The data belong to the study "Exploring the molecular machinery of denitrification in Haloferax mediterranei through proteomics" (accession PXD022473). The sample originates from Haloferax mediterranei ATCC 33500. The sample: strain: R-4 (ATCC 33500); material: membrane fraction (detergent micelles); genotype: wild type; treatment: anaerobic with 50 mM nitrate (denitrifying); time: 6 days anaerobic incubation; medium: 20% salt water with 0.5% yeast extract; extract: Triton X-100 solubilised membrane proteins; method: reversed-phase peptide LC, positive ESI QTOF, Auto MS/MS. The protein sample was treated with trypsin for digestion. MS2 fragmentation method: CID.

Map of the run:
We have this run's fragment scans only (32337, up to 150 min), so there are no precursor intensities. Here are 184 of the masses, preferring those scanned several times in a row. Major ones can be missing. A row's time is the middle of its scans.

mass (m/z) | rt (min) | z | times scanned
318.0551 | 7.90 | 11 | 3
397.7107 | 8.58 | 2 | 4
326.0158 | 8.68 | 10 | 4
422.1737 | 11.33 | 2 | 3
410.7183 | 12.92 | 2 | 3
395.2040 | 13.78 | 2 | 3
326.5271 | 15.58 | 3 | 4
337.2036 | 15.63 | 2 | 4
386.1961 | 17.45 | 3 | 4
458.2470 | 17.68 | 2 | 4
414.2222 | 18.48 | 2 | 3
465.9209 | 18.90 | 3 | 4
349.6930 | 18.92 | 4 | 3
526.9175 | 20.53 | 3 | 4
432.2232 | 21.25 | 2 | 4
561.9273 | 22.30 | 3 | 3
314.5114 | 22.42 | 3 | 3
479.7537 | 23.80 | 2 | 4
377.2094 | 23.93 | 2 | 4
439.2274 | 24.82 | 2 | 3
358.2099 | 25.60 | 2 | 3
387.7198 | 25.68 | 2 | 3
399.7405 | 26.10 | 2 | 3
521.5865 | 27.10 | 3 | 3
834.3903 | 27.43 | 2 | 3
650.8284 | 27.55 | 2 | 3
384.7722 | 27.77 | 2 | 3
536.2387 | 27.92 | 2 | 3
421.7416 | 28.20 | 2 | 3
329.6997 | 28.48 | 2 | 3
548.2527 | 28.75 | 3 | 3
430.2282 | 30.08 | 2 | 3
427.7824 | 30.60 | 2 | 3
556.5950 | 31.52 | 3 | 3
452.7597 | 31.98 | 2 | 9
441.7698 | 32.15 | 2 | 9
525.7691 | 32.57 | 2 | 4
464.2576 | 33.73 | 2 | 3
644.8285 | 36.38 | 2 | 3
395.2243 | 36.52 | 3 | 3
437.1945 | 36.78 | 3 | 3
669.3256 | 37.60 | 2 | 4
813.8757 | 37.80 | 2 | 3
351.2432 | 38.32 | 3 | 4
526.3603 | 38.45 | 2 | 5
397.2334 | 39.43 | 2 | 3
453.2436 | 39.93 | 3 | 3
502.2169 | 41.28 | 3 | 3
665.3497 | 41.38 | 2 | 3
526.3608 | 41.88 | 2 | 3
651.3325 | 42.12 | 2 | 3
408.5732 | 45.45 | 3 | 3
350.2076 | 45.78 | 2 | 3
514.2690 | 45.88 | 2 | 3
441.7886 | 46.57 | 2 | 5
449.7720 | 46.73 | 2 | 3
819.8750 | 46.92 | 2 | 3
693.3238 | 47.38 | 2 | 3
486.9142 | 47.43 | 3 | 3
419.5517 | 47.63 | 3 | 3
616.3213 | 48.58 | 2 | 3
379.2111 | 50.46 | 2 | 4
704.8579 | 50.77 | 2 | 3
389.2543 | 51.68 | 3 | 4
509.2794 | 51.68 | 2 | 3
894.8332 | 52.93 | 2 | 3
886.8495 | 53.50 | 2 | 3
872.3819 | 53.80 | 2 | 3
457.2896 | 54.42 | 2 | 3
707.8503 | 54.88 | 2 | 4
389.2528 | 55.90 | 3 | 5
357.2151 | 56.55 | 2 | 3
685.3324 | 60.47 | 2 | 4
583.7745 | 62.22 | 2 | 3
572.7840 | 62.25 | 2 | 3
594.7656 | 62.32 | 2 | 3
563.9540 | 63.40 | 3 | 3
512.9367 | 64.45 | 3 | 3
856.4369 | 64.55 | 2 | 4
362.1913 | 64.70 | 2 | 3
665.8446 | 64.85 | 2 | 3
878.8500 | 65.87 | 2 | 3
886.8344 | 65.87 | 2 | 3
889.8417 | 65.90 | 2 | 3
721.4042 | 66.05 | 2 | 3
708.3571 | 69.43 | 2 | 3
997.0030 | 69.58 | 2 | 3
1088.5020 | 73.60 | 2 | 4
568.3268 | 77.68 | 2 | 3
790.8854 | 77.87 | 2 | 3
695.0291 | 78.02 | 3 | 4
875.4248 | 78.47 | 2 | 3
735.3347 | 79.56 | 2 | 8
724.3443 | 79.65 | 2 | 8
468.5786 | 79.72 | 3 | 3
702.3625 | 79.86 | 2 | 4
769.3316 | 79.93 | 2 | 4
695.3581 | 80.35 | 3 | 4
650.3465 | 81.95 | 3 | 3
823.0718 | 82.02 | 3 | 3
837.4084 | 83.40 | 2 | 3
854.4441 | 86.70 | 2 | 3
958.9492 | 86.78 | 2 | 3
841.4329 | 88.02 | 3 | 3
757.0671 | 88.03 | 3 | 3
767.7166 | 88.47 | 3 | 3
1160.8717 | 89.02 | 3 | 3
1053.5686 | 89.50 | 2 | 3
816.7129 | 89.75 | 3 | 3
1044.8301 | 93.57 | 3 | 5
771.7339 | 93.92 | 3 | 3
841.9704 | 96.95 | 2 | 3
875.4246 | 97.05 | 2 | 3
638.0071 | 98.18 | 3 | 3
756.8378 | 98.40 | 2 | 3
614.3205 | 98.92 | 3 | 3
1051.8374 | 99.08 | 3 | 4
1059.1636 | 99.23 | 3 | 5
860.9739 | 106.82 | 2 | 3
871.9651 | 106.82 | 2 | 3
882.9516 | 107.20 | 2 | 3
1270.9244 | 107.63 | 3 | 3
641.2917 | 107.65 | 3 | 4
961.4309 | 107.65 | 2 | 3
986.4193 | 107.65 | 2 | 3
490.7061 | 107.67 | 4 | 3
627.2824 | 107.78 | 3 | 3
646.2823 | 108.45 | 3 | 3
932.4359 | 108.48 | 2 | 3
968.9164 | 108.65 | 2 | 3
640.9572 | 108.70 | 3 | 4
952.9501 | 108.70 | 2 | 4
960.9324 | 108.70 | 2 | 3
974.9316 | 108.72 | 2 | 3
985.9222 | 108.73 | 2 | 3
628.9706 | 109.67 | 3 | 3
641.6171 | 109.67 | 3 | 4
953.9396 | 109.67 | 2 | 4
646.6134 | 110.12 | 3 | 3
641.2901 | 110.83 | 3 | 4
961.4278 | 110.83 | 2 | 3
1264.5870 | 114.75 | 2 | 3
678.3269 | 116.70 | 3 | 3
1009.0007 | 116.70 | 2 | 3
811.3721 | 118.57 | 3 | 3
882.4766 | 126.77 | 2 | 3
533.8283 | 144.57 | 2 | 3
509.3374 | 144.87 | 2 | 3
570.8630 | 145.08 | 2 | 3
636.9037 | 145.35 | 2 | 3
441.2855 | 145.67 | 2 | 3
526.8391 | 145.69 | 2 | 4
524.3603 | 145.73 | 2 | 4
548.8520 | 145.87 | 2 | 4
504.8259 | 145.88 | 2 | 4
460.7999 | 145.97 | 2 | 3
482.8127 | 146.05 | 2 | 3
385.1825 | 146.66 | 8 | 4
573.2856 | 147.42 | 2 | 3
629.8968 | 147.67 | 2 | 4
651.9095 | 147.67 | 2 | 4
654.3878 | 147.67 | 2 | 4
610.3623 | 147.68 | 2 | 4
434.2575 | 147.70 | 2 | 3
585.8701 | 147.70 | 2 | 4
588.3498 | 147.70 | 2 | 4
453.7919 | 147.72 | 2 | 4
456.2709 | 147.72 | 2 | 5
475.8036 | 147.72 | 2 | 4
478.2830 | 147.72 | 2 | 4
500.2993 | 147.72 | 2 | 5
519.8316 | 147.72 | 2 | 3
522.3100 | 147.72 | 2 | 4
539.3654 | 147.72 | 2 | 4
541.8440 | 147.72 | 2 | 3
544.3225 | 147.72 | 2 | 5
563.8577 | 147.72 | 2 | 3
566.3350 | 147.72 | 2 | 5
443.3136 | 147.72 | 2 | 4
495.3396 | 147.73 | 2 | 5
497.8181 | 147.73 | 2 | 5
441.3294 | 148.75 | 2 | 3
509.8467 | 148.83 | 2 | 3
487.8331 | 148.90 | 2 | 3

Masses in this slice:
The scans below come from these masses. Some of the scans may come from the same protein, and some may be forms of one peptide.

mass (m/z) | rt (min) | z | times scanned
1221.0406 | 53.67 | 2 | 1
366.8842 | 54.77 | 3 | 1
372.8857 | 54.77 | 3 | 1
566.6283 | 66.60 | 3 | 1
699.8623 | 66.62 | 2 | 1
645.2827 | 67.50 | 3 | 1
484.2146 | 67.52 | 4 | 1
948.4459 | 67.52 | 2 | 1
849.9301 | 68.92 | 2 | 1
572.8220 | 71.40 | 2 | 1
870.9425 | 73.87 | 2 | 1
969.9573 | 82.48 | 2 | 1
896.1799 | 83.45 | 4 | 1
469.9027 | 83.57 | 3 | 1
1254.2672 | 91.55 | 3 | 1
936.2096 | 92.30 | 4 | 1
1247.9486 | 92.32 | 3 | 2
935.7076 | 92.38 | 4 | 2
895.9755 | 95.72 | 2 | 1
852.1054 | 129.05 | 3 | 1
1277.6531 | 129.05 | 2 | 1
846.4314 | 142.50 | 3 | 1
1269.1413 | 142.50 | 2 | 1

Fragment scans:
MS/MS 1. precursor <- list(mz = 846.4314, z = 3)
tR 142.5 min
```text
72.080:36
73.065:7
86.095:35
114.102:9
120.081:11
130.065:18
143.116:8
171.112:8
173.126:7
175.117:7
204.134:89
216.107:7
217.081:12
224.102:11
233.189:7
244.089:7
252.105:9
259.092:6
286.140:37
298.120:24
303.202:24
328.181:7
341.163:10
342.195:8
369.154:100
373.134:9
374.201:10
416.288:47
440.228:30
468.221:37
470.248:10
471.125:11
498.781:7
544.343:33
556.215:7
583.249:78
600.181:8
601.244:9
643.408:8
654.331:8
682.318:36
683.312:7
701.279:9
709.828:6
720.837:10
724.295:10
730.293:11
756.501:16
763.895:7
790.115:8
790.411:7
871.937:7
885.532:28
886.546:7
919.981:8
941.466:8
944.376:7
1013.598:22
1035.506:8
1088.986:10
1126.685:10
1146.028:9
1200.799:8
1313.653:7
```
Possible sequences:
1) [Gln->pyro-Glu]-QWAVDVLDEENELQEIVQLVGK (prob. 0.99)
Protein: A-type ATP synthase subunit A (atpA, I3R1D1)
Identified fragments: Imm-V (72.080), Imm-L/I (86.095), internal AV-CO (143.116), internal AV (171.112), y2 (204.134), internal EE (259.092), internal AVD (286.140), b2 (298.120), y3 (303.202), a3 (341.163), b3 (369.154), internal EEN (373.134), y4 (416.288), a4 (440.228), b4 (468.221), y9-NH3^2+ (498.781), y5 (544.343), b5 (583.249), y6 (643.408), b6 (682.318), y7 (756.501), y15^2+ (871.937), y8 (885.532), y16-NH3^2+ (919.981), y9 (1013.598), y10 (1126.685)

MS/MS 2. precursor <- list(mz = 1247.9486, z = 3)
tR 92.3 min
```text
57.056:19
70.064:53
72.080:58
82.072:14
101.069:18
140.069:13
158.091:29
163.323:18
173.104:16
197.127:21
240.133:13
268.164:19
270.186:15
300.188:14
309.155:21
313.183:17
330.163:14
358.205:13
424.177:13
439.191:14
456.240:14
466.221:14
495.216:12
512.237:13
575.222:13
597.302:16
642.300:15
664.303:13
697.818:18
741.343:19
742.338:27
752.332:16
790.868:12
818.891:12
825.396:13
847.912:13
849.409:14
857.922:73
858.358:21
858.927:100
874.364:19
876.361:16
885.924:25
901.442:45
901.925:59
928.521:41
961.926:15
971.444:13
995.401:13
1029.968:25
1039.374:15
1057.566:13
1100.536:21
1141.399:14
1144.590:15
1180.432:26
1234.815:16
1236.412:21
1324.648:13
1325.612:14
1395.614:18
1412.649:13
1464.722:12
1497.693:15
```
Possible sequences:
1) AGYFTTVN[Deamidated]GQEGSVSVIGAVSPPGGDFSEPVTQNTLR picked at isotope +2 (prob. 0.40)
2) AGYFTTVNGQEGSVSVIGAVSPPGGDFSEPVTQNTLR picked at isotope +3 (prob. 0.15)
The extra dalton could be deamidation or an isotope peak.
Protein: A-type ATP synthase subunit A (atpA, I3R1D1), if the peptide is right
Identified fragments for the leading candidate: Imm-P (70.064), Imm-V (72.080), a2 (101.069), y1-NH3 (158.091), internal PPGG (309.155), b4 (439.191), y16-NH3^2+ (849.409), y16^2+ (857.922), y17^2+ (901.442), y8 (928.521), y9 (1057.566), y10 (1144.590), b14-NH3 (1395.614), b14 (1412.649)

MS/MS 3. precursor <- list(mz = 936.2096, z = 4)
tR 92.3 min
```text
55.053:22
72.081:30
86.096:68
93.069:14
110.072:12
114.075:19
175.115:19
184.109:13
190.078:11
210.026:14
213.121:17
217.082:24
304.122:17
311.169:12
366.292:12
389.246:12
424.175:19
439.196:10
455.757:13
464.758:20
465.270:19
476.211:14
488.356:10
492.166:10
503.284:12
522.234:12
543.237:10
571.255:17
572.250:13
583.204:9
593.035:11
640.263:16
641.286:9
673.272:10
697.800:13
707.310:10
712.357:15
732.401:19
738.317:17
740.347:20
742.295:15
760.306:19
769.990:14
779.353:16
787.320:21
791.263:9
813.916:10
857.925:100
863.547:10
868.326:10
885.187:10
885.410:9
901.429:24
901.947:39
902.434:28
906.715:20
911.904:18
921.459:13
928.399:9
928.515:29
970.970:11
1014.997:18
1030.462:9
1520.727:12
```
Possible sequences:
1) AGYFTTVN[Deamidated]GQEGSVSVIGAVSPPGGDFSEPVTQNTLR picked at isotope +2 (prob. 0.80)
Protein: A-type ATP synthase subunit A (atpA, I3R1D1), if the peptide is right
Identified fragments: Imm-V (72.081), Imm-L/I (86.096), y1 (175.115), y3 (389.246), b4 (439.196), y8-H2O^2+ (455.757), y8^2+ (464.758), y4 (503.284), b5-H2O (522.234), b6 (641.286), a7 (712.357), y6 (732.401), b7 (740.347), y16^2+ (857.925), y17^2+ (901.429), y8 (928.515), y20^2+ (1014.997), y14 (1520.727)

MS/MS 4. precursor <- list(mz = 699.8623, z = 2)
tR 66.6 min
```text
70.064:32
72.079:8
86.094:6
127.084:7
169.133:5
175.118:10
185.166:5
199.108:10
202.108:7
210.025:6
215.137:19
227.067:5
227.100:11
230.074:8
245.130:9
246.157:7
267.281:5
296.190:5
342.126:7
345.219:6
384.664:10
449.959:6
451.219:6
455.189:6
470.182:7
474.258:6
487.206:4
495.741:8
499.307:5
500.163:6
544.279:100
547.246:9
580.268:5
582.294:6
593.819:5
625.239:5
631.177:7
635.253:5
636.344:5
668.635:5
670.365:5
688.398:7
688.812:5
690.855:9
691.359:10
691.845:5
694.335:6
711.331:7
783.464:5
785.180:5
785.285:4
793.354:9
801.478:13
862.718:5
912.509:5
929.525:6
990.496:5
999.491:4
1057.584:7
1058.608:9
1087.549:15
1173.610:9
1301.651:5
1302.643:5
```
Possible sequences:
1) PEDQQLTLEVAR (prob. 0.99)
Protein: A-type ATP synthase subunit A (atpA, I3R1D1)
Identified fragments: Imm-P (70.064), Imm-V (72.079), Imm-L/I (86.094), y1 (175.118), a2 (199.108), b2 (227.100), y2 (246.157), b3 (342.126), y3 (345.219), b4 (470.182), y4 (474.258), y6 (688.398), prec-H2O^2+ (690.855), prec-NH3^2+ (691.359), b6 (711.331), y7-H2O (783.464), y7 (801.478), y8-NH3 (912.509), y8 (929.525), y9 (1057.584), y11 (1301.651), y11 isotope (1302.643)

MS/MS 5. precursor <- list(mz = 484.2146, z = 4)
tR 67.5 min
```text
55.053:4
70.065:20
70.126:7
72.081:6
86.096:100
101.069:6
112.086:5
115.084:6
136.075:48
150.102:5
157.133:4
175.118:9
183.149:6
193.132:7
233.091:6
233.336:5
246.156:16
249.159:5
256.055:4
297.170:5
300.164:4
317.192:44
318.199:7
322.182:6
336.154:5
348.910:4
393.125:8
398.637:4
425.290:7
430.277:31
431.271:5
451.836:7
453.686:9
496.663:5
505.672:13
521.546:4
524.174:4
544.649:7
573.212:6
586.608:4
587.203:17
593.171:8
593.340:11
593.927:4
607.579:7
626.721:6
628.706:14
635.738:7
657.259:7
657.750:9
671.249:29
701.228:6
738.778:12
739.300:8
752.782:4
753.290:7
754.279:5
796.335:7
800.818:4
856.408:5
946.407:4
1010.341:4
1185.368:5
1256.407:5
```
Possible sequences:
1) LEEMPGEEGYPAYLAAR with a calcium ion in place of two protons (+37.947 Da); the site is not settled (prob. 0.40)
Protein: A-type ATP synthase subunit A (atpA, I3R1D1), if the peptide is right
Identified fragments: Imm-P (70.065), Imm-L/I (86.096), Imm-R-NH3 (112.086), Imm-Y (136.075), y1 (175.118), y2 (246.156), y5^2+ (297.170), y3-NH3 (300.164), y3 (317.192), y4 (430.277), y5 (593.340), b9 (1010.341)

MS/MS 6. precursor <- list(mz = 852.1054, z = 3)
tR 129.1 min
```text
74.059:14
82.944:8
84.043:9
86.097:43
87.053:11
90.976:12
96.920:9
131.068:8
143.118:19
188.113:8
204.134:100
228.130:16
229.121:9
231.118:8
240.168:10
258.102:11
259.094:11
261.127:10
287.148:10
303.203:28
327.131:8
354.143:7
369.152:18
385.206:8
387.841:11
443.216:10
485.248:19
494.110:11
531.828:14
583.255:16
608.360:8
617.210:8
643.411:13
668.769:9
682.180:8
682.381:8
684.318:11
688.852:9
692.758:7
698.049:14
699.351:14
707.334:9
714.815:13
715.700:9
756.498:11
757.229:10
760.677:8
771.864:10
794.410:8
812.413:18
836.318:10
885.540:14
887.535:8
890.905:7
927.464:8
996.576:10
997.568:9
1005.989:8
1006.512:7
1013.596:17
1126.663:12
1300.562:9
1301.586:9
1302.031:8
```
Compared with scan 1, the neutral mass is about 17.02 Da heavier. The peaks in common include scan 1's y2, y3, y6, y7, y8, y9 and y10. Moved by the same mass: scan 1's b4 to 485.248, b6 to 699.351.
Possible sequences:
1) QWAVDVLDEENELQEIVQLVGK (prob. 0.99)
Protein: A-type ATP synthase subunit A (atpA, I3R1D1)
Identified fragments: y1^2+ (74.059), Imm-L/I (86.097), y2 (204.134), internal EE (259.094), a2 (287.148), y3 (303.203), b3-NH3 (369.152), internal AVDV (385.206), internal DVLD (443.216), b4 (485.248), b5-NH3 (583.255), y6 (643.411), b6 (699.351), y7 (756.498), b7-H2O (794.410), y8 (885.540), b8 (927.464), y9-NH3 (996.576), y9 (1013.596), y10 (1126.663)

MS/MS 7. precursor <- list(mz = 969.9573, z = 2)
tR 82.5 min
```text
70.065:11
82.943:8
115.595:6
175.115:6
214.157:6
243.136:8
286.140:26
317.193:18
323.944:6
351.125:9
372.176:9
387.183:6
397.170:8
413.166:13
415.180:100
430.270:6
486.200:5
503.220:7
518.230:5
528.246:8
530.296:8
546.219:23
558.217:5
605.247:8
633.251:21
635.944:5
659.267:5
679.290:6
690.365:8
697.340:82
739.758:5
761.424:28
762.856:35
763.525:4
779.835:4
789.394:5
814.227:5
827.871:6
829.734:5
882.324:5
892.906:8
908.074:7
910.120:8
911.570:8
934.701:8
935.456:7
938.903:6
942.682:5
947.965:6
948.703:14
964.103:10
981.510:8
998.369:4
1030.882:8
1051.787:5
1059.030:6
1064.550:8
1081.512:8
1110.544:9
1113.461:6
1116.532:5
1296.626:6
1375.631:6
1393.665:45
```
Possible sequences:
1) [Carbamyl]-LEEMPGEEGYPAYLAAR (prob. 0.80)
Protein: A-type ATP synthase subunit A (atpA, I3R1D1), if the peptide is right
Identified fragments: Imm-P (70.065), y1 (175.115), b2 (286.140), y3 (317.193), a3 (387.183), b3-H2O (397.170), internal PGEE (413.166), b3 (415.180), y4 (430.270), b4 (546.219), internal PGEEGY (633.251), y13^2+ (697.340), y7 (761.424), y14^2+ (762.856), y9 (981.510), y10 (1110.544), y12 (1296.626), y13-H2O (1375.631), y13 (1393.665)

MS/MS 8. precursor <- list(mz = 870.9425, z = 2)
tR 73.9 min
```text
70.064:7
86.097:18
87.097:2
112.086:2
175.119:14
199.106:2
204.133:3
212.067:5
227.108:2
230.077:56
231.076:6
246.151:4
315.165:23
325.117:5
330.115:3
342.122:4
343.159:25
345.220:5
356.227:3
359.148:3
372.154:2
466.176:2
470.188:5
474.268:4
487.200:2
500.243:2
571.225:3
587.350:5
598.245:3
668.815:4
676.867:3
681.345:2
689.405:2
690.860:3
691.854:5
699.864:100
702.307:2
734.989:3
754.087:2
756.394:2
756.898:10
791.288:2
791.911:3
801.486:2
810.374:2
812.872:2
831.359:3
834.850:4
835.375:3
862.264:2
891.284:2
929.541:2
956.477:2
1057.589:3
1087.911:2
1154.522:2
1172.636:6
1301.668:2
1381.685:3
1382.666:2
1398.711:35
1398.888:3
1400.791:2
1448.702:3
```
Against scan 4, the neutral mass is about 342.16 Da heavier. Shared peaks include scan 4's y1, y2, y3, y4, y7, y8, y9 and y11.
Possible sequences:
1) [Carbamyl]-DALPEDQQLTLEVAR (prob. 0.80)
Protein: A-type ATP synthase subunit A (atpA, I3R1D1), if the peptide is right
Identified fragments: Imm-P (70.064), Imm-L/I (86.097), Imm-R-NH3 (112.086), y1 (175.119), b2-H2O (212.067), b2 (230.077), y2 (246.151), a3 (315.165), b3 (343.159), y3 (345.220), internal PEDQ (470.188), y4 (474.268), y5 (587.350), internal PEDQQ (598.245), y12-H2O^2+ (690.860), y12^2+ (699.864), y13^2+ (756.394), y14^2+ (791.911), y7 (801.486), y8 (929.541), y9 (1057.589), b10 (1154.522), y10 (1172.636), y11 (1301.668), y12-NH3 (1381.685), y12 (1398.711)

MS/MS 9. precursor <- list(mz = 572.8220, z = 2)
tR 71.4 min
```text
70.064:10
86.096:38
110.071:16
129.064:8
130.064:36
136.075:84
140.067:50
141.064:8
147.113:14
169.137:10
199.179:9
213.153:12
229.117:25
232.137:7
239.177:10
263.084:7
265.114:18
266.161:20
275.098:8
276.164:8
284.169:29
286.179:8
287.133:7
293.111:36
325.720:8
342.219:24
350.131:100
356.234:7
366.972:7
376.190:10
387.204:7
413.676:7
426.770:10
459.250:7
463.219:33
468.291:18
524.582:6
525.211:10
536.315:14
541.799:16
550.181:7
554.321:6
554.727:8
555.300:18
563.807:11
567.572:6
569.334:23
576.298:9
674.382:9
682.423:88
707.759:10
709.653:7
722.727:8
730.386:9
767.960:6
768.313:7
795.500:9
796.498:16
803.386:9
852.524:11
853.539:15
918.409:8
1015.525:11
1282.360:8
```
Possible sequences:
1) [Formyl]-TYGILTAIHK (prob. 0.80)
2) T[Formyl]YGILTAIHK (prob. 0.05)
The fragments leave the site open.
Protein: A-type ATP synthase subunit A (atpA, I3R1D1)
Identified fragments for the leading candidate: Imm-L/I (86.096), Imm-H (110.071), Imm-Y (136.075), y1 (147.113), a2 (265.114), y2-H2O (266.161), b2-H2O (275.098), y5-H2O^2+ (276.164), y2 (284.169), b2 (293.111), b3 (350.131), y8^2+ (426.770), b4 (463.219), y4 (468.291), prec-H2O^2+ (563.807), y5 (569.334), b5 (576.298), y6 (682.423), y7 (795.500), y8 (852.524)

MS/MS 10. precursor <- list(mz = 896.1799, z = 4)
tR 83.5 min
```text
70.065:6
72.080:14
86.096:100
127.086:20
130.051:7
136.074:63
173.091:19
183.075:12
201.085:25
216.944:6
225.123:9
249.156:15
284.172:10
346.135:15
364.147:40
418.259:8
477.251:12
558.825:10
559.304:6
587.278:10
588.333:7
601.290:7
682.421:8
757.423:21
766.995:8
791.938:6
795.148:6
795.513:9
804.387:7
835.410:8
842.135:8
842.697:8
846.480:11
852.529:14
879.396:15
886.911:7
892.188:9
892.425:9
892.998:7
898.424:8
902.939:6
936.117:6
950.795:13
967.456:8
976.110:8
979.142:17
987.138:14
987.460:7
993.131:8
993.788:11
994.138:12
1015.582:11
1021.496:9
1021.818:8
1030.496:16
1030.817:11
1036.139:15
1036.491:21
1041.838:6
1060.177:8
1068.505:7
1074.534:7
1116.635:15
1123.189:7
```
Possible sequences:
1) EAYLQQNAFHPTDTYC[Carbamidomethyl]EPEK[Carbamyl]TYGILTAIHK (prob. 0.35)
Protein: A-type ATP synthase subunit A (atpA, I3R1D1), if the peptide is right
Identified fragments: Imm-P (70.065), Imm-L/I (86.096), Imm-Y (136.074), a2 (173.091), b2-H2O (183.075), b2 (201.085), y2 (284.172), b3-H2O (346.135), b3 (364.147), y8-NH3^2+ (418.259), y10^2+ (558.825), b5-H2O (587.278), y6 (682.421), y13^2+ (757.423), y7 (795.513), y8 (852.529), y25^3+ (993.131), y9 (1015.582), y10 (1116.635)

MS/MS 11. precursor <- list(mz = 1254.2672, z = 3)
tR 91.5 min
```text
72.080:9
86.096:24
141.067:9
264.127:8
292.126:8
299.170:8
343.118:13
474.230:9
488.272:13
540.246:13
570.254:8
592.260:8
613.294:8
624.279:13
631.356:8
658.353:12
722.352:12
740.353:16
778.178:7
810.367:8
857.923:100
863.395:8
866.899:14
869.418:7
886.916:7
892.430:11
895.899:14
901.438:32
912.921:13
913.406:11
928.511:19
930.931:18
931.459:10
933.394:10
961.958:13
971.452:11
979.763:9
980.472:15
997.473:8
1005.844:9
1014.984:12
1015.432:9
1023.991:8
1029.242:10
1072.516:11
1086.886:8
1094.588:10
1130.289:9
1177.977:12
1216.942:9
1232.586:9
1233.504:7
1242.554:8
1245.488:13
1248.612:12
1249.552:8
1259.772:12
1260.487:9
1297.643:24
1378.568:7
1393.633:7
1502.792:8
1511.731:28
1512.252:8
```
Possible sequences:
1) AGYFTTVNGQEGSVSVIGAVSPPGGDFSEPVTQNTLR, carrying a sodium ion in place of a proton (+21.982 Da) at an undetermined site (prob. 0.40)
Protein: A-type ATP synthase subunit A (atpA, I3R1D1), if the peptide is right
Identified fragments: Imm-V (72.080), Imm-L/I (86.096), b3 (292.126), b5 (540.246), y5 (631.356), b7-H2O (722.352), b7 (740.353), y16^2+ (857.923), y17-H2O^2+ (892.430), y17^2+ (901.438), y8 (928.511), y20^2+ (1014.984), prec-NH3^3+ (1248.612)

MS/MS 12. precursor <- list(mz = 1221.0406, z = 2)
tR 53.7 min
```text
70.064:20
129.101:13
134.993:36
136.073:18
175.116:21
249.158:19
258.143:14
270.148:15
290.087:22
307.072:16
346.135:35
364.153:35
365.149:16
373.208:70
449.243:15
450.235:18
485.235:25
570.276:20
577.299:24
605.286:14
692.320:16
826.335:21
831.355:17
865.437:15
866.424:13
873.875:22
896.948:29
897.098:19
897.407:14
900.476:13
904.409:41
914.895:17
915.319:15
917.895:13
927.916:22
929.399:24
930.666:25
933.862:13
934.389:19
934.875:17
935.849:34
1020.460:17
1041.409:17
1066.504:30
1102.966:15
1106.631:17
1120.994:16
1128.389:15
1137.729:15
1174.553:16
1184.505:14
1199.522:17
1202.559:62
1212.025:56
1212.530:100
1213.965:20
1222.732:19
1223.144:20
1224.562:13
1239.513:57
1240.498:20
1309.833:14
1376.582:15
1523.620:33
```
Possible sequences:
1) EAYLQQNAFHPTDTYC[Carbamidomethyl]EPEK (prob. 0.90)
Protein: A-type ATP synthase subunit A (atpA, I3R1D1)
Identified fragments: Imm-P (70.064), y1-H2O (129.101), Imm-Y (136.073), y2-H2O (258.143), b3-H2O (346.135), b3 (364.153), y3 (373.208), a5 (577.299), b5 (605.286), b12-NH3^2+ (692.320), y8 (1041.409), y18^2+ (1120.994), a10 (1174.553), b10 (1202.559), prec-H2O^2+ (1212.025), prec-NH3^2+ (1212.530), y10 (1239.513), y11 (1376.582), y12 (1523.620)

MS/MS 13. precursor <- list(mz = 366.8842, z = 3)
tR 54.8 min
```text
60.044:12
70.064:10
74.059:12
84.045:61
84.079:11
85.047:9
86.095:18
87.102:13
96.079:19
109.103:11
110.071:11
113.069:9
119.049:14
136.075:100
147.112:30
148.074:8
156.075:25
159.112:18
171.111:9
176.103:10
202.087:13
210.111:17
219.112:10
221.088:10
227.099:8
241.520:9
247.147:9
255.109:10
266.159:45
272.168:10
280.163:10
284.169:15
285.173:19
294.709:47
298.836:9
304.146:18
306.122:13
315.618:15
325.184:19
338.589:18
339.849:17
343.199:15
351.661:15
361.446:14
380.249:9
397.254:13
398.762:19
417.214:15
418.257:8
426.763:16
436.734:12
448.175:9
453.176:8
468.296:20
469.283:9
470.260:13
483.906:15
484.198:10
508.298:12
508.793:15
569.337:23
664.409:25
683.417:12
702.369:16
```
Possible sequences:
1) T[Dehydrated]YGILTAIHK (prob. 0.90)
Protein: A-type ATP synthase subunit A (atpA, I3R1D1)
Identified fragments: y1^2+ (74.059), Imm-K-NH3 (84.079), Imm-L/I (86.095), Imm-H (110.071), Imm-Y (136.075), y1 (147.112), a2 (219.112), y2-H2O (266.159), y2 (284.169), y5^2+ (285.173), y3 (397.254), b4 (417.214), y8-NH3^2+ (418.257), y8^2+ (426.763), y4 (468.296), y9^2+ (508.298), y5 (569.337), y6-H2O (664.409), b7 (702.369)

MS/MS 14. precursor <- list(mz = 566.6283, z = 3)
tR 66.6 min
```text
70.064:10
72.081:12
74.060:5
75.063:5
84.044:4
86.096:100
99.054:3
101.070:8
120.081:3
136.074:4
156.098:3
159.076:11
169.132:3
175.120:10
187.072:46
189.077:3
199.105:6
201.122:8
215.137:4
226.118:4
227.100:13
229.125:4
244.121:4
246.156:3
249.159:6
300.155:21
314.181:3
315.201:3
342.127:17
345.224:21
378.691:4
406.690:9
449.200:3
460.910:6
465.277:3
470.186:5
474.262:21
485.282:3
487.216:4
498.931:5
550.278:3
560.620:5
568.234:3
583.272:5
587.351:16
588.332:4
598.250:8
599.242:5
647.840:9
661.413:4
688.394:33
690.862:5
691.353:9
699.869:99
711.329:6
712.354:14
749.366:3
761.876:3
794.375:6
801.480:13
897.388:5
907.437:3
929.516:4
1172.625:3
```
Relative to scan 4, the neutral mass is about 299.15 Da heavier. Shared peaks include scan 4's y1, y2, y3, y4, y6 and y7.
Possible sequences:
1) DALPEDQQLTLEVAR (prob. 0.99)
Protein: A-type ATP synthase subunit A (atpA, I3R1D1)
Identified fragments: Imm-P (70.064), Imm-V (72.081), Imm-T (74.060), Imm-E-H2O (84.044), Imm-L/I (86.096), Imm-Q (101.070), a2 (159.076), y1 (175.120), b2 (187.072), internal PE-CO (199.105), internal LT (215.137), internal PE (227.100), y2-NH3 (229.125), y2 (246.156), b3 (300.155), internal PED (342.127), y3 (345.224), y8^2+ (465.277), internal PEDQ (470.186), y4 (474.262), prec-H2O^3+ (560.620), y5 (587.351), internal PEDQQ (598.250), y6 (688.394), y12-H2O^2+ (690.862), y12-NH3^2+ (691.353), y12^2+ (699.869), internal PEDQQL (711.329), y7 (801.480), b8 (897.388), y10 (1172.625)

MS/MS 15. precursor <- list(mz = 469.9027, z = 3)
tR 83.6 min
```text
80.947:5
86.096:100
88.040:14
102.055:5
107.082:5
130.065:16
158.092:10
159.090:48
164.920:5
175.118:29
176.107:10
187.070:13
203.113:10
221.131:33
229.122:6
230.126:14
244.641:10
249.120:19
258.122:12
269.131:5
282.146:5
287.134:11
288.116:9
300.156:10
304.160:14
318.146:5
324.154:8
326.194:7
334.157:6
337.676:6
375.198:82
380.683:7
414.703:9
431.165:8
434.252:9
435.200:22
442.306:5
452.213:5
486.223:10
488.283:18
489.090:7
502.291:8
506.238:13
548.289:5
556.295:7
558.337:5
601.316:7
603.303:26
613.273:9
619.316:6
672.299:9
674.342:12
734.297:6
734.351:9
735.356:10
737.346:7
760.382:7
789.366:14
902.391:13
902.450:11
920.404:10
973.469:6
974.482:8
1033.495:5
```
Possible sequences:
1) TFWALDADLAER (prob. 0.99)
Protein: A-type ATP synthase subunit A (atpA, I3R1D1)
Identified fragments: Imm-L/I (86.096), Imm-D (88.040), Imm-E (102.055), y1-NH3 (158.092), Imm-W (159.090), y1 (175.118), internal DA (187.070), a2 (221.131), internal WA-CO (230.126), y4^2+ (244.641), b2 (249.120), internal WA (258.122), y2-NH3 (287.134), internal ALD (300.156), y2 (304.160), y6^2+ (337.676), y3 (375.198), b3 (435.200), y4 (488.283), b4 (506.238), b5-H2O (601.316), y5 (603.303), b5 (619.316), y6 (674.342), b6 (734.351), y7 (789.366), b8-H2O (902.391), y8 (902.450), b8 (920.404), y9 (973.469), b9 (1033.495)

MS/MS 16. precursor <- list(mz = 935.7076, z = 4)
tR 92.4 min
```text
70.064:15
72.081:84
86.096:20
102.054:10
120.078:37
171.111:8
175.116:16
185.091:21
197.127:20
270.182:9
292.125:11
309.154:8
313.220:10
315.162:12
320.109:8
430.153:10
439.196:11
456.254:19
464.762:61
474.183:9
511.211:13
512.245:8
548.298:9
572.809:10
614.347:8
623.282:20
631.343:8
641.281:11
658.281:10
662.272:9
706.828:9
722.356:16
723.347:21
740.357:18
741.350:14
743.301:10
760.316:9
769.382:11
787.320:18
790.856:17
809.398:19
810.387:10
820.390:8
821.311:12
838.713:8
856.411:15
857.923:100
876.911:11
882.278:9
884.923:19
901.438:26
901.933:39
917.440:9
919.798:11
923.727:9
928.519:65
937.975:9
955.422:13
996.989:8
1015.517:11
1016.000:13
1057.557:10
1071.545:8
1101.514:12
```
Possible sequences:
1) AGYFTTVN[Deamidated]GQEGSVSVIGAVSPPGGDFSEPVTQNTLR (prob. 0.80)
2) AGYFTTVNGQ[Deamidated]EGSVSVIGAVSPPGGDFSEPVTQNTLR (prob. 0.05)
Protein: A-type ATP synthase subunit A (atpA, I3R1D1)
Identified fragments for the leading candidate: Imm-P (70.064), Imm-V (72.081), Imm-L/I (86.096), Imm-E (102.054), Imm-F (120.078), internal IG (171.111), y1 (175.116), internal SP (185.091), internal PV (197.127), internal VIG (270.182), b3 (292.125), internal PPGG (309.154), internal GAVS (315.162), internal N[Deamidated]GQE (430.153), b4 (439.196), y8-NH3^2+ (456.254), y8^2+ (464.762), y10^2+ (572.809), b6-H2O (623.282), y5 (631.343), b6 (641.281), b7-H2O (722.356), y13-H2O^2+ (723.347), b7 (740.357), y15^2+ (809.398), y16^2+ (857.923), y17^2+ (901.438), y17^2+ isotope (901.933), y8 (928.519), y9 (1057.557), y21^2+ (1071.545)

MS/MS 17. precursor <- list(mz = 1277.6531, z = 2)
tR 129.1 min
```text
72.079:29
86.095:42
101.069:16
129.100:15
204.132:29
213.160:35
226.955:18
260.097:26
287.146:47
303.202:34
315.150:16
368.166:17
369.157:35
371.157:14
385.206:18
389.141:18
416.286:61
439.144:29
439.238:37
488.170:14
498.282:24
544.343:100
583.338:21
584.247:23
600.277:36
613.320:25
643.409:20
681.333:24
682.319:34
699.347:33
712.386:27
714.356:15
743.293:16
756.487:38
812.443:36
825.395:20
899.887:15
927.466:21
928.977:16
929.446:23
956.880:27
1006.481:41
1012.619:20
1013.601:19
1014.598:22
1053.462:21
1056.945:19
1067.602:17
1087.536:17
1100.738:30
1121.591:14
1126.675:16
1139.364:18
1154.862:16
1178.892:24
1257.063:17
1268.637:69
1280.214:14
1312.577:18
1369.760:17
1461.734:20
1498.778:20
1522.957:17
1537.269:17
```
The same neutral mass as scan 6, in a different charge state and at about the same time. The peaks in common include scan 6's b6, b8, y2, y3, y6, y7, y9 and y10.
Possible sequences:
1) QWAVDVLDEENELQEIVQLVGK (prob. 0.99)
Protein: A-type ATP synthase subunit A (atpA, I3R1D1)
Identified fragments: Imm-V (72.079), Imm-L/I (86.095), y2 (204.132), internal VL (213.160), a2 (287.146), y3 (303.202), b2 (315.150), b3-H2O (368.166), b3-NH3 (369.157), internal AVDV (385.206), y4 (416.286), y5 (544.343), b5 (600.277), y6 (643.409), b6-H2O (681.333), b6-NH3 (682.319), b6 (699.347), y7 (756.487), b7 (812.443), b8 (927.466), y9 (1013.601), y9 isotope (1014.598), y10 (1126.675), prec-H2O^2+ (1268.637), y12 (1369.760)

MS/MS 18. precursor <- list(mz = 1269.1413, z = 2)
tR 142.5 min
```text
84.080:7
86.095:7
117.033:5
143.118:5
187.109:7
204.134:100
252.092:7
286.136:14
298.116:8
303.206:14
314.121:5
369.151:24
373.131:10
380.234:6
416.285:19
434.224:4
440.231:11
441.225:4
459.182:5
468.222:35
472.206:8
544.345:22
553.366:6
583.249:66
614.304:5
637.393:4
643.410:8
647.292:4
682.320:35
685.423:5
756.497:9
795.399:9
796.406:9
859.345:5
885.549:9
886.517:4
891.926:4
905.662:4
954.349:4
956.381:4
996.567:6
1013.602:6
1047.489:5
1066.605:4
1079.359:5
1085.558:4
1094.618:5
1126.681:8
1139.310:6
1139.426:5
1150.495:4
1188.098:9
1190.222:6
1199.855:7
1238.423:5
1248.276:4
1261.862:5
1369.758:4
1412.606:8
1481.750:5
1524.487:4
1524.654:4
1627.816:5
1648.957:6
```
Same neutral mass as scan 1, at another charge and at about the same time. Recurring here: that scan's y3, y4, y5, y6, y7, y8, y9 and y10.
Possible sequences:
1) [Gln->pyro-Glu]-QWAVDVLDEENELQEIVQLVGK (prob. 0.99)
Protein: A-type ATP synthase subunit A (atpA, I3R1D1)
Identified fragments: Imm-K-NH3 (84.080), Imm-L/I (86.095), y2-NH3 (187.109), y2 (204.134), b2 (298.116), y3 (303.206), b3 (369.151), y4 (416.285), a4 (440.231), b4 (468.222), y5 (544.345), b5 (583.249), y6 (643.410), b6 (682.320), y7 (756.497), b7 (795.399), y8 (885.549), y9-NH3 (996.567), y9 (1013.602), y10 (1126.681), b10-H2O (1150.495), y12 (1369.758)

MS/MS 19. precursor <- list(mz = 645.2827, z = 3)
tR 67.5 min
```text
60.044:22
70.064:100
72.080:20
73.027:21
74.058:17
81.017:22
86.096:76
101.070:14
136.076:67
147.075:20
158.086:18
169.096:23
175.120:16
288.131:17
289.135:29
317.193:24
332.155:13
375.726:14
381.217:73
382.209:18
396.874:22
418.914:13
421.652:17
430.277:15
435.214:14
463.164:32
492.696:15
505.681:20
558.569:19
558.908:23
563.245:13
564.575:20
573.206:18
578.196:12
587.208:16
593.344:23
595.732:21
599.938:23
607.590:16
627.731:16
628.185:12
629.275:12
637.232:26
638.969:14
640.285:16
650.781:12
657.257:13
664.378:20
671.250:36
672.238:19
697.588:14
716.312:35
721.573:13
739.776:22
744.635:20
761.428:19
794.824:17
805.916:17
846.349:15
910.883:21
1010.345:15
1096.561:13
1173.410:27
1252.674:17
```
Possible sequences:
1) LEEMPGEEGYPAYLAAR with a calcium ion in place of two protons (+37.947 Da) (unlocalised) (prob. 0.90)
Protein: A-type ATP synthase subunit A (atpA, I3R1D1)
Identified fragments: Imm-P (70.064), Imm-L/I (86.096), Imm-Y (136.076), y1 (175.120), y3 (317.193), y7^2+ (381.217), y4 (430.277), y15^3+ (564.575), y5 (593.344), y16^3+ (607.590), y6 (664.378), y13^2+ (716.312), y7 (761.428), y15^2+ (846.349), y16^2+ (910.883), b9 (1010.345), b10 (1173.410)

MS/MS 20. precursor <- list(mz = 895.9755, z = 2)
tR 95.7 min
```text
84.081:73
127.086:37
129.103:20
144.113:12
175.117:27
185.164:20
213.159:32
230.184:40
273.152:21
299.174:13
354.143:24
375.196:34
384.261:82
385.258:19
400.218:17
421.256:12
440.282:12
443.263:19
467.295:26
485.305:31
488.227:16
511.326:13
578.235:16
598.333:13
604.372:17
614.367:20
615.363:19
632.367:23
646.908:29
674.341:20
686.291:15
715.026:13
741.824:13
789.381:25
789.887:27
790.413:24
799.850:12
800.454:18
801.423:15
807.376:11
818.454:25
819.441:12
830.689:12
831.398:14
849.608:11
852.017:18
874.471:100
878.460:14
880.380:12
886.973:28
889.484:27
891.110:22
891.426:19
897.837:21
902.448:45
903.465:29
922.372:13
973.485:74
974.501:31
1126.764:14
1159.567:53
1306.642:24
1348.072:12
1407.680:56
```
Compared with scan 15, this peptide measures about 383.25 Da heavier. Recurring here: that scan's y1, y3, y6, y7, y8 and y9. Moved by the same mass: scan 15's b2 to 632.367 (b5 here), b3 to 818.454 (b6 here), b4 to 889.484 (b7 here).
Possible sequences:
1) IVK[Carbamyl]TFWALDADLAER (prob. 0.90)
Protein: A-type ATP synthase subunit A (atpA, I3R1D1)
Identified fragments: y1 (175.117), a2 (185.164), b2 (213.159), internal K[Carbamyl]T (273.152), y3 (375.196), b3 (384.261), b4-H2O (467.295), b4 (485.305), b5-H2O (614.367), b5 (632.367), y6 (674.341), y7 (789.381), y13^2+ (789.887), b6-H2O (800.454), b6-NH3 (801.423), b6 (818.454), prec-H2O^2+ (886.973), b7 (889.484), y8 (902.448), y9 (973.485), y10 (1159.567), y11 (1306.642), y12 (1407.680)

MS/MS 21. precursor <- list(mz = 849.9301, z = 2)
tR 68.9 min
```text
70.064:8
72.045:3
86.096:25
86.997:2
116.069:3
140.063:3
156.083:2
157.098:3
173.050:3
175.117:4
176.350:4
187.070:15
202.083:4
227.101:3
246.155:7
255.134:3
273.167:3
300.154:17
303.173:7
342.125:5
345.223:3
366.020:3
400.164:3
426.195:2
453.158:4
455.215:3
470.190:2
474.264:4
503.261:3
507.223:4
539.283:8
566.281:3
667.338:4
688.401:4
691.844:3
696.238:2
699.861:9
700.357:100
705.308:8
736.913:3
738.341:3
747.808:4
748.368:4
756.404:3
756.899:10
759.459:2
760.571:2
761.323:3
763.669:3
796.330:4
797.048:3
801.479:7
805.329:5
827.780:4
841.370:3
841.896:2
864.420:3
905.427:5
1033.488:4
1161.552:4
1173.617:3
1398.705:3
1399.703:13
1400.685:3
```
Compared with scan 14, the neutral mass is about 0.98 Da heavier. Recurring here: that scan's b2, b3, y1, y2, y3, y4, y6 and y7. Shifted by that mass, divided by the ion's charge: that scan's y10 to 1173.617, y12^2+ to 700.357.
Possible sequences:
1) DALPEDQQ[Deamidated]LTLEVAR (prob. 0.50)
2) DALPEDQ[Deamidated]QLTLEVAR (prob. 0.45)
The fragments leave the site open.
Protein: A-type ATP synthase subunit A (atpA, I3R1D1)
Identified fragments for the leading candidate: Imm-P (70.064), Imm-L/I (86.096), y1 (175.117), b2 (187.070), internal PE (227.101), y2 (246.155), b3 (300.154), y3 (345.223), internal LPED (455.215), internal PEDQ (470.190), y4 (474.264), y6 (688.401), y12-NH3^2+ (691.844), y12^2+ (700.357), y13^2+ (756.899), y7 (801.479), y10 (1173.617), y12 (1399.703)

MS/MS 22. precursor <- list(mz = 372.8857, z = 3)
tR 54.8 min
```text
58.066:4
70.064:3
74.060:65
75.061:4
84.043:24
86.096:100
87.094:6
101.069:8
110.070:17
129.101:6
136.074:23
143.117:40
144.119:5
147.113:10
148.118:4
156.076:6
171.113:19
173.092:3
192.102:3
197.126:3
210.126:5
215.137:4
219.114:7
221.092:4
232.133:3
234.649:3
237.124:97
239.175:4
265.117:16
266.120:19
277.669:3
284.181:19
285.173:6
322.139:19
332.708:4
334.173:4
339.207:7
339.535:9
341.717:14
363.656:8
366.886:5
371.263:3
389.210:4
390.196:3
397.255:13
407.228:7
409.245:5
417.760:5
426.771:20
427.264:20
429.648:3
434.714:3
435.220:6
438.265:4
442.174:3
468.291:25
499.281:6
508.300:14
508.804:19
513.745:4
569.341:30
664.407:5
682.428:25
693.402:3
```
Relative to scan 13, this peptide measures about 18.00 Da heavier. Shared peaks include scan 13's y1, y1^2+, y3, y4, y5, y5^2+, y8^2+ and y9^2+. Shifted by that mass: that scan's b4 to 435.220.
Possible sequences:
1) TYGILTAIHK (prob. 0.99)
Protein: A-type ATP synthase subunit A (atpA, I3R1D1)
Identified fragments: y1^2+ (74.060), Imm-L/I (86.096), Imm-H (110.070), y1-H2O (129.101), Imm-Y (136.074), internal GI-CO (143.117), internal GI-CO isotope (144.119), y1 (147.113), internal GI (171.113), internal TA (173.092), internal LT (215.137), internal YG (221.092), y4^2+ (234.649), a2 (237.124), b2 (265.117), y5^2+ (285.173), b3 (322.139), y6-H2O^2+ (332.708), internal YGI (334.173), y6^2+ (341.717), prec-H2O^3+ (366.886), y3 (397.255), a4 (407.228), y8-H2O^2+ (417.760), y8^2+ (426.771), b4 (435.220), y4 (468.291), y9^2+ (508.300), y5 (569.341), y6-H2O (664.407), y6 (682.428)

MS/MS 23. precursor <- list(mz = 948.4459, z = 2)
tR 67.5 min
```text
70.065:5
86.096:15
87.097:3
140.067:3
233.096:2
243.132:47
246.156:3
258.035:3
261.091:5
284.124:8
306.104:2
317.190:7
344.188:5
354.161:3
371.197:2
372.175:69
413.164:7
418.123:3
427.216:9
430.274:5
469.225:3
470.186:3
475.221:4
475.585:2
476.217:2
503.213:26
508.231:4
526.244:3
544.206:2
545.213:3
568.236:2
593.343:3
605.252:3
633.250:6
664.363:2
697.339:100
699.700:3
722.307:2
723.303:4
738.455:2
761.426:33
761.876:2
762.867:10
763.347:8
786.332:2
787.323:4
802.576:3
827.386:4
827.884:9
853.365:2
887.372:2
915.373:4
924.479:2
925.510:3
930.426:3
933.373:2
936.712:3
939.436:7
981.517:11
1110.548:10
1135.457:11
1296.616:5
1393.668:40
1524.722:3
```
Against scan 19, the neutral mass is about 37.95 Da lighter. Shared peaks include that scan's y3, y4, y5 and y7. Moved by the same mass, divided by the ion's charge: that scan's b10 to 1135.457, y13^2+ to 697.339, y15^2+ to 827.386.
Possible sequences:
1) LEEMPGEEGYPAYLAAR (prob. 0.99)
Protein: A-type ATP synthase subunit A (atpA, I3R1D1)
Identified fragments: Imm-P (70.065), Imm-L/I (86.096), internal EM-CO (233.096), b2 (243.132), y2 (246.156), internal EM (261.091), internal PGE (284.124), y3 (317.190), b3-H2O (354.161), b3 (372.175), internal PGEE (413.164), y4 (430.274), internal PGEEG (470.186), a4 (475.221), b4 (503.213), y5 (593.343), internal PGEEGY (633.250), y13^2+ (697.339), y7 (761.426), y14^2+ (762.867), b7 (786.332), y15^2+ (827.386), a8 (887.372), b8 (915.373), y8 (924.479), prec-H2O^2+ (939.436), y9 (981.517), y10 (1110.548), b10 (1135.457), y12 (1296.616), y13 (1393.668), y14 (1524.722)

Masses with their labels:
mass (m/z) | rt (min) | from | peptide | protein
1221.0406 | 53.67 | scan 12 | EAYLQQNAFHPTDTYC[Carbamidomethyl]EPEK | atpA
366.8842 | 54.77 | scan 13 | T[Dehydrated]YGILTAIHK | atpA
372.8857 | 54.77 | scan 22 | TYGILTAIHK | atpA
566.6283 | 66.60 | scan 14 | DALPEDQQLTLEVAR | atpA
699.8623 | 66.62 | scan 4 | PEDQQLTLEVAR | atpA
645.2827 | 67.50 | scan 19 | LEEMPGEEGYPAYLAAR, carrying a calcium ion in place of two protons (+37.947 Da) at an undetermined site | atpA
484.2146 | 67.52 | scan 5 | LEEMPGEEGYPAYLAAR, carrying a calcium ion in place of two protons (+37.947 Da) at an undetermined site (only a guess) | atpA, if the peptide is right
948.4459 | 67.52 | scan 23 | LEEMPGEEGYPAYLAAR | atpA
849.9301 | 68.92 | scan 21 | DALPEDQQ[Deamidated]LTLEVAR (site uncertain) | atpA
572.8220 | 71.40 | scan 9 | [Formyl]-TYGILTAIHK (site uncertain) | atpA
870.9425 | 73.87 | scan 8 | [Carbamyl]-DALPEDQQLTLEVAR (uncertain) | atpA, if the peptide is right
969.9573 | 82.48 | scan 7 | [Carbamyl]-LEEMPGEEGYPAYLAAR (uncertain) | atpA, if the peptide is right
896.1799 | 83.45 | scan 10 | EAYLQQNAFHPTDTYC[Carbamidomethyl]EPEK[Carbamyl]TYGILTAIHK (only a guess) | atpA, if the peptide is right
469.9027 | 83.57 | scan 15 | TFWALDADLAER | atpA
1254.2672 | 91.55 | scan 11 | AGYFTTVNGQEGSVSVIGAVSPPGGDFSEPVTQNTLR plus a sodium ion in place of a proton (+21.982 Da), site not determined (only a guess) | atpA, if the peptide is right
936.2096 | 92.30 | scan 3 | AGYFTTVN[Deamidated]GQEGSVSVIGAVSPPGGDFSEPVTQNTLR picked at isotope +2 (uncertain) | atpA, if the peptide is right
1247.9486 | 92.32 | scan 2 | AGYFTTVN[Deamidated]GQEGSVSVIGAVSPPGGDFSEPVTQNTLR picked at isotope +2 (only a guess) | atpA, if the peptide is right
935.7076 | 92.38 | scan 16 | AGYFTTVN[Deamidated]GQEGSVSVIGAVSPPGGDFSEPVTQNTLR (uncertain) | atpA
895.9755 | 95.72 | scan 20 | IVK[Carbamyl]TFWALDADLAER | atpA
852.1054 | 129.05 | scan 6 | QWAVDVLDEENELQEIVQLVGK | atpA
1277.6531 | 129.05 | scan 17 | QWAVDVLDEENELQEIVQLVGK | atpA
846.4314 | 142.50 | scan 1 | [Gln->pyro-Glu]-QWAVDVLDEENELQEIVQLVGK | atpA
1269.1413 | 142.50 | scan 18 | [Gln->pyro-Glu]-QWAVDVLDEENELQEIVQLVGK | atpA

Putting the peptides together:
- Scans 1, 4, 6, 9, 12, 13, 14, 15, 16, 17, 18, 19, 20, 21, 22 and 23: 9 peptides of A-type ATP synthase subunit A (atpA, I3R1D1). These scans cover residues 351-367, 375-426, 462-498 and 502-531 of its 586 residues. Scans 2, 3, 5, 7, 8, 10 and 11 may belong here too.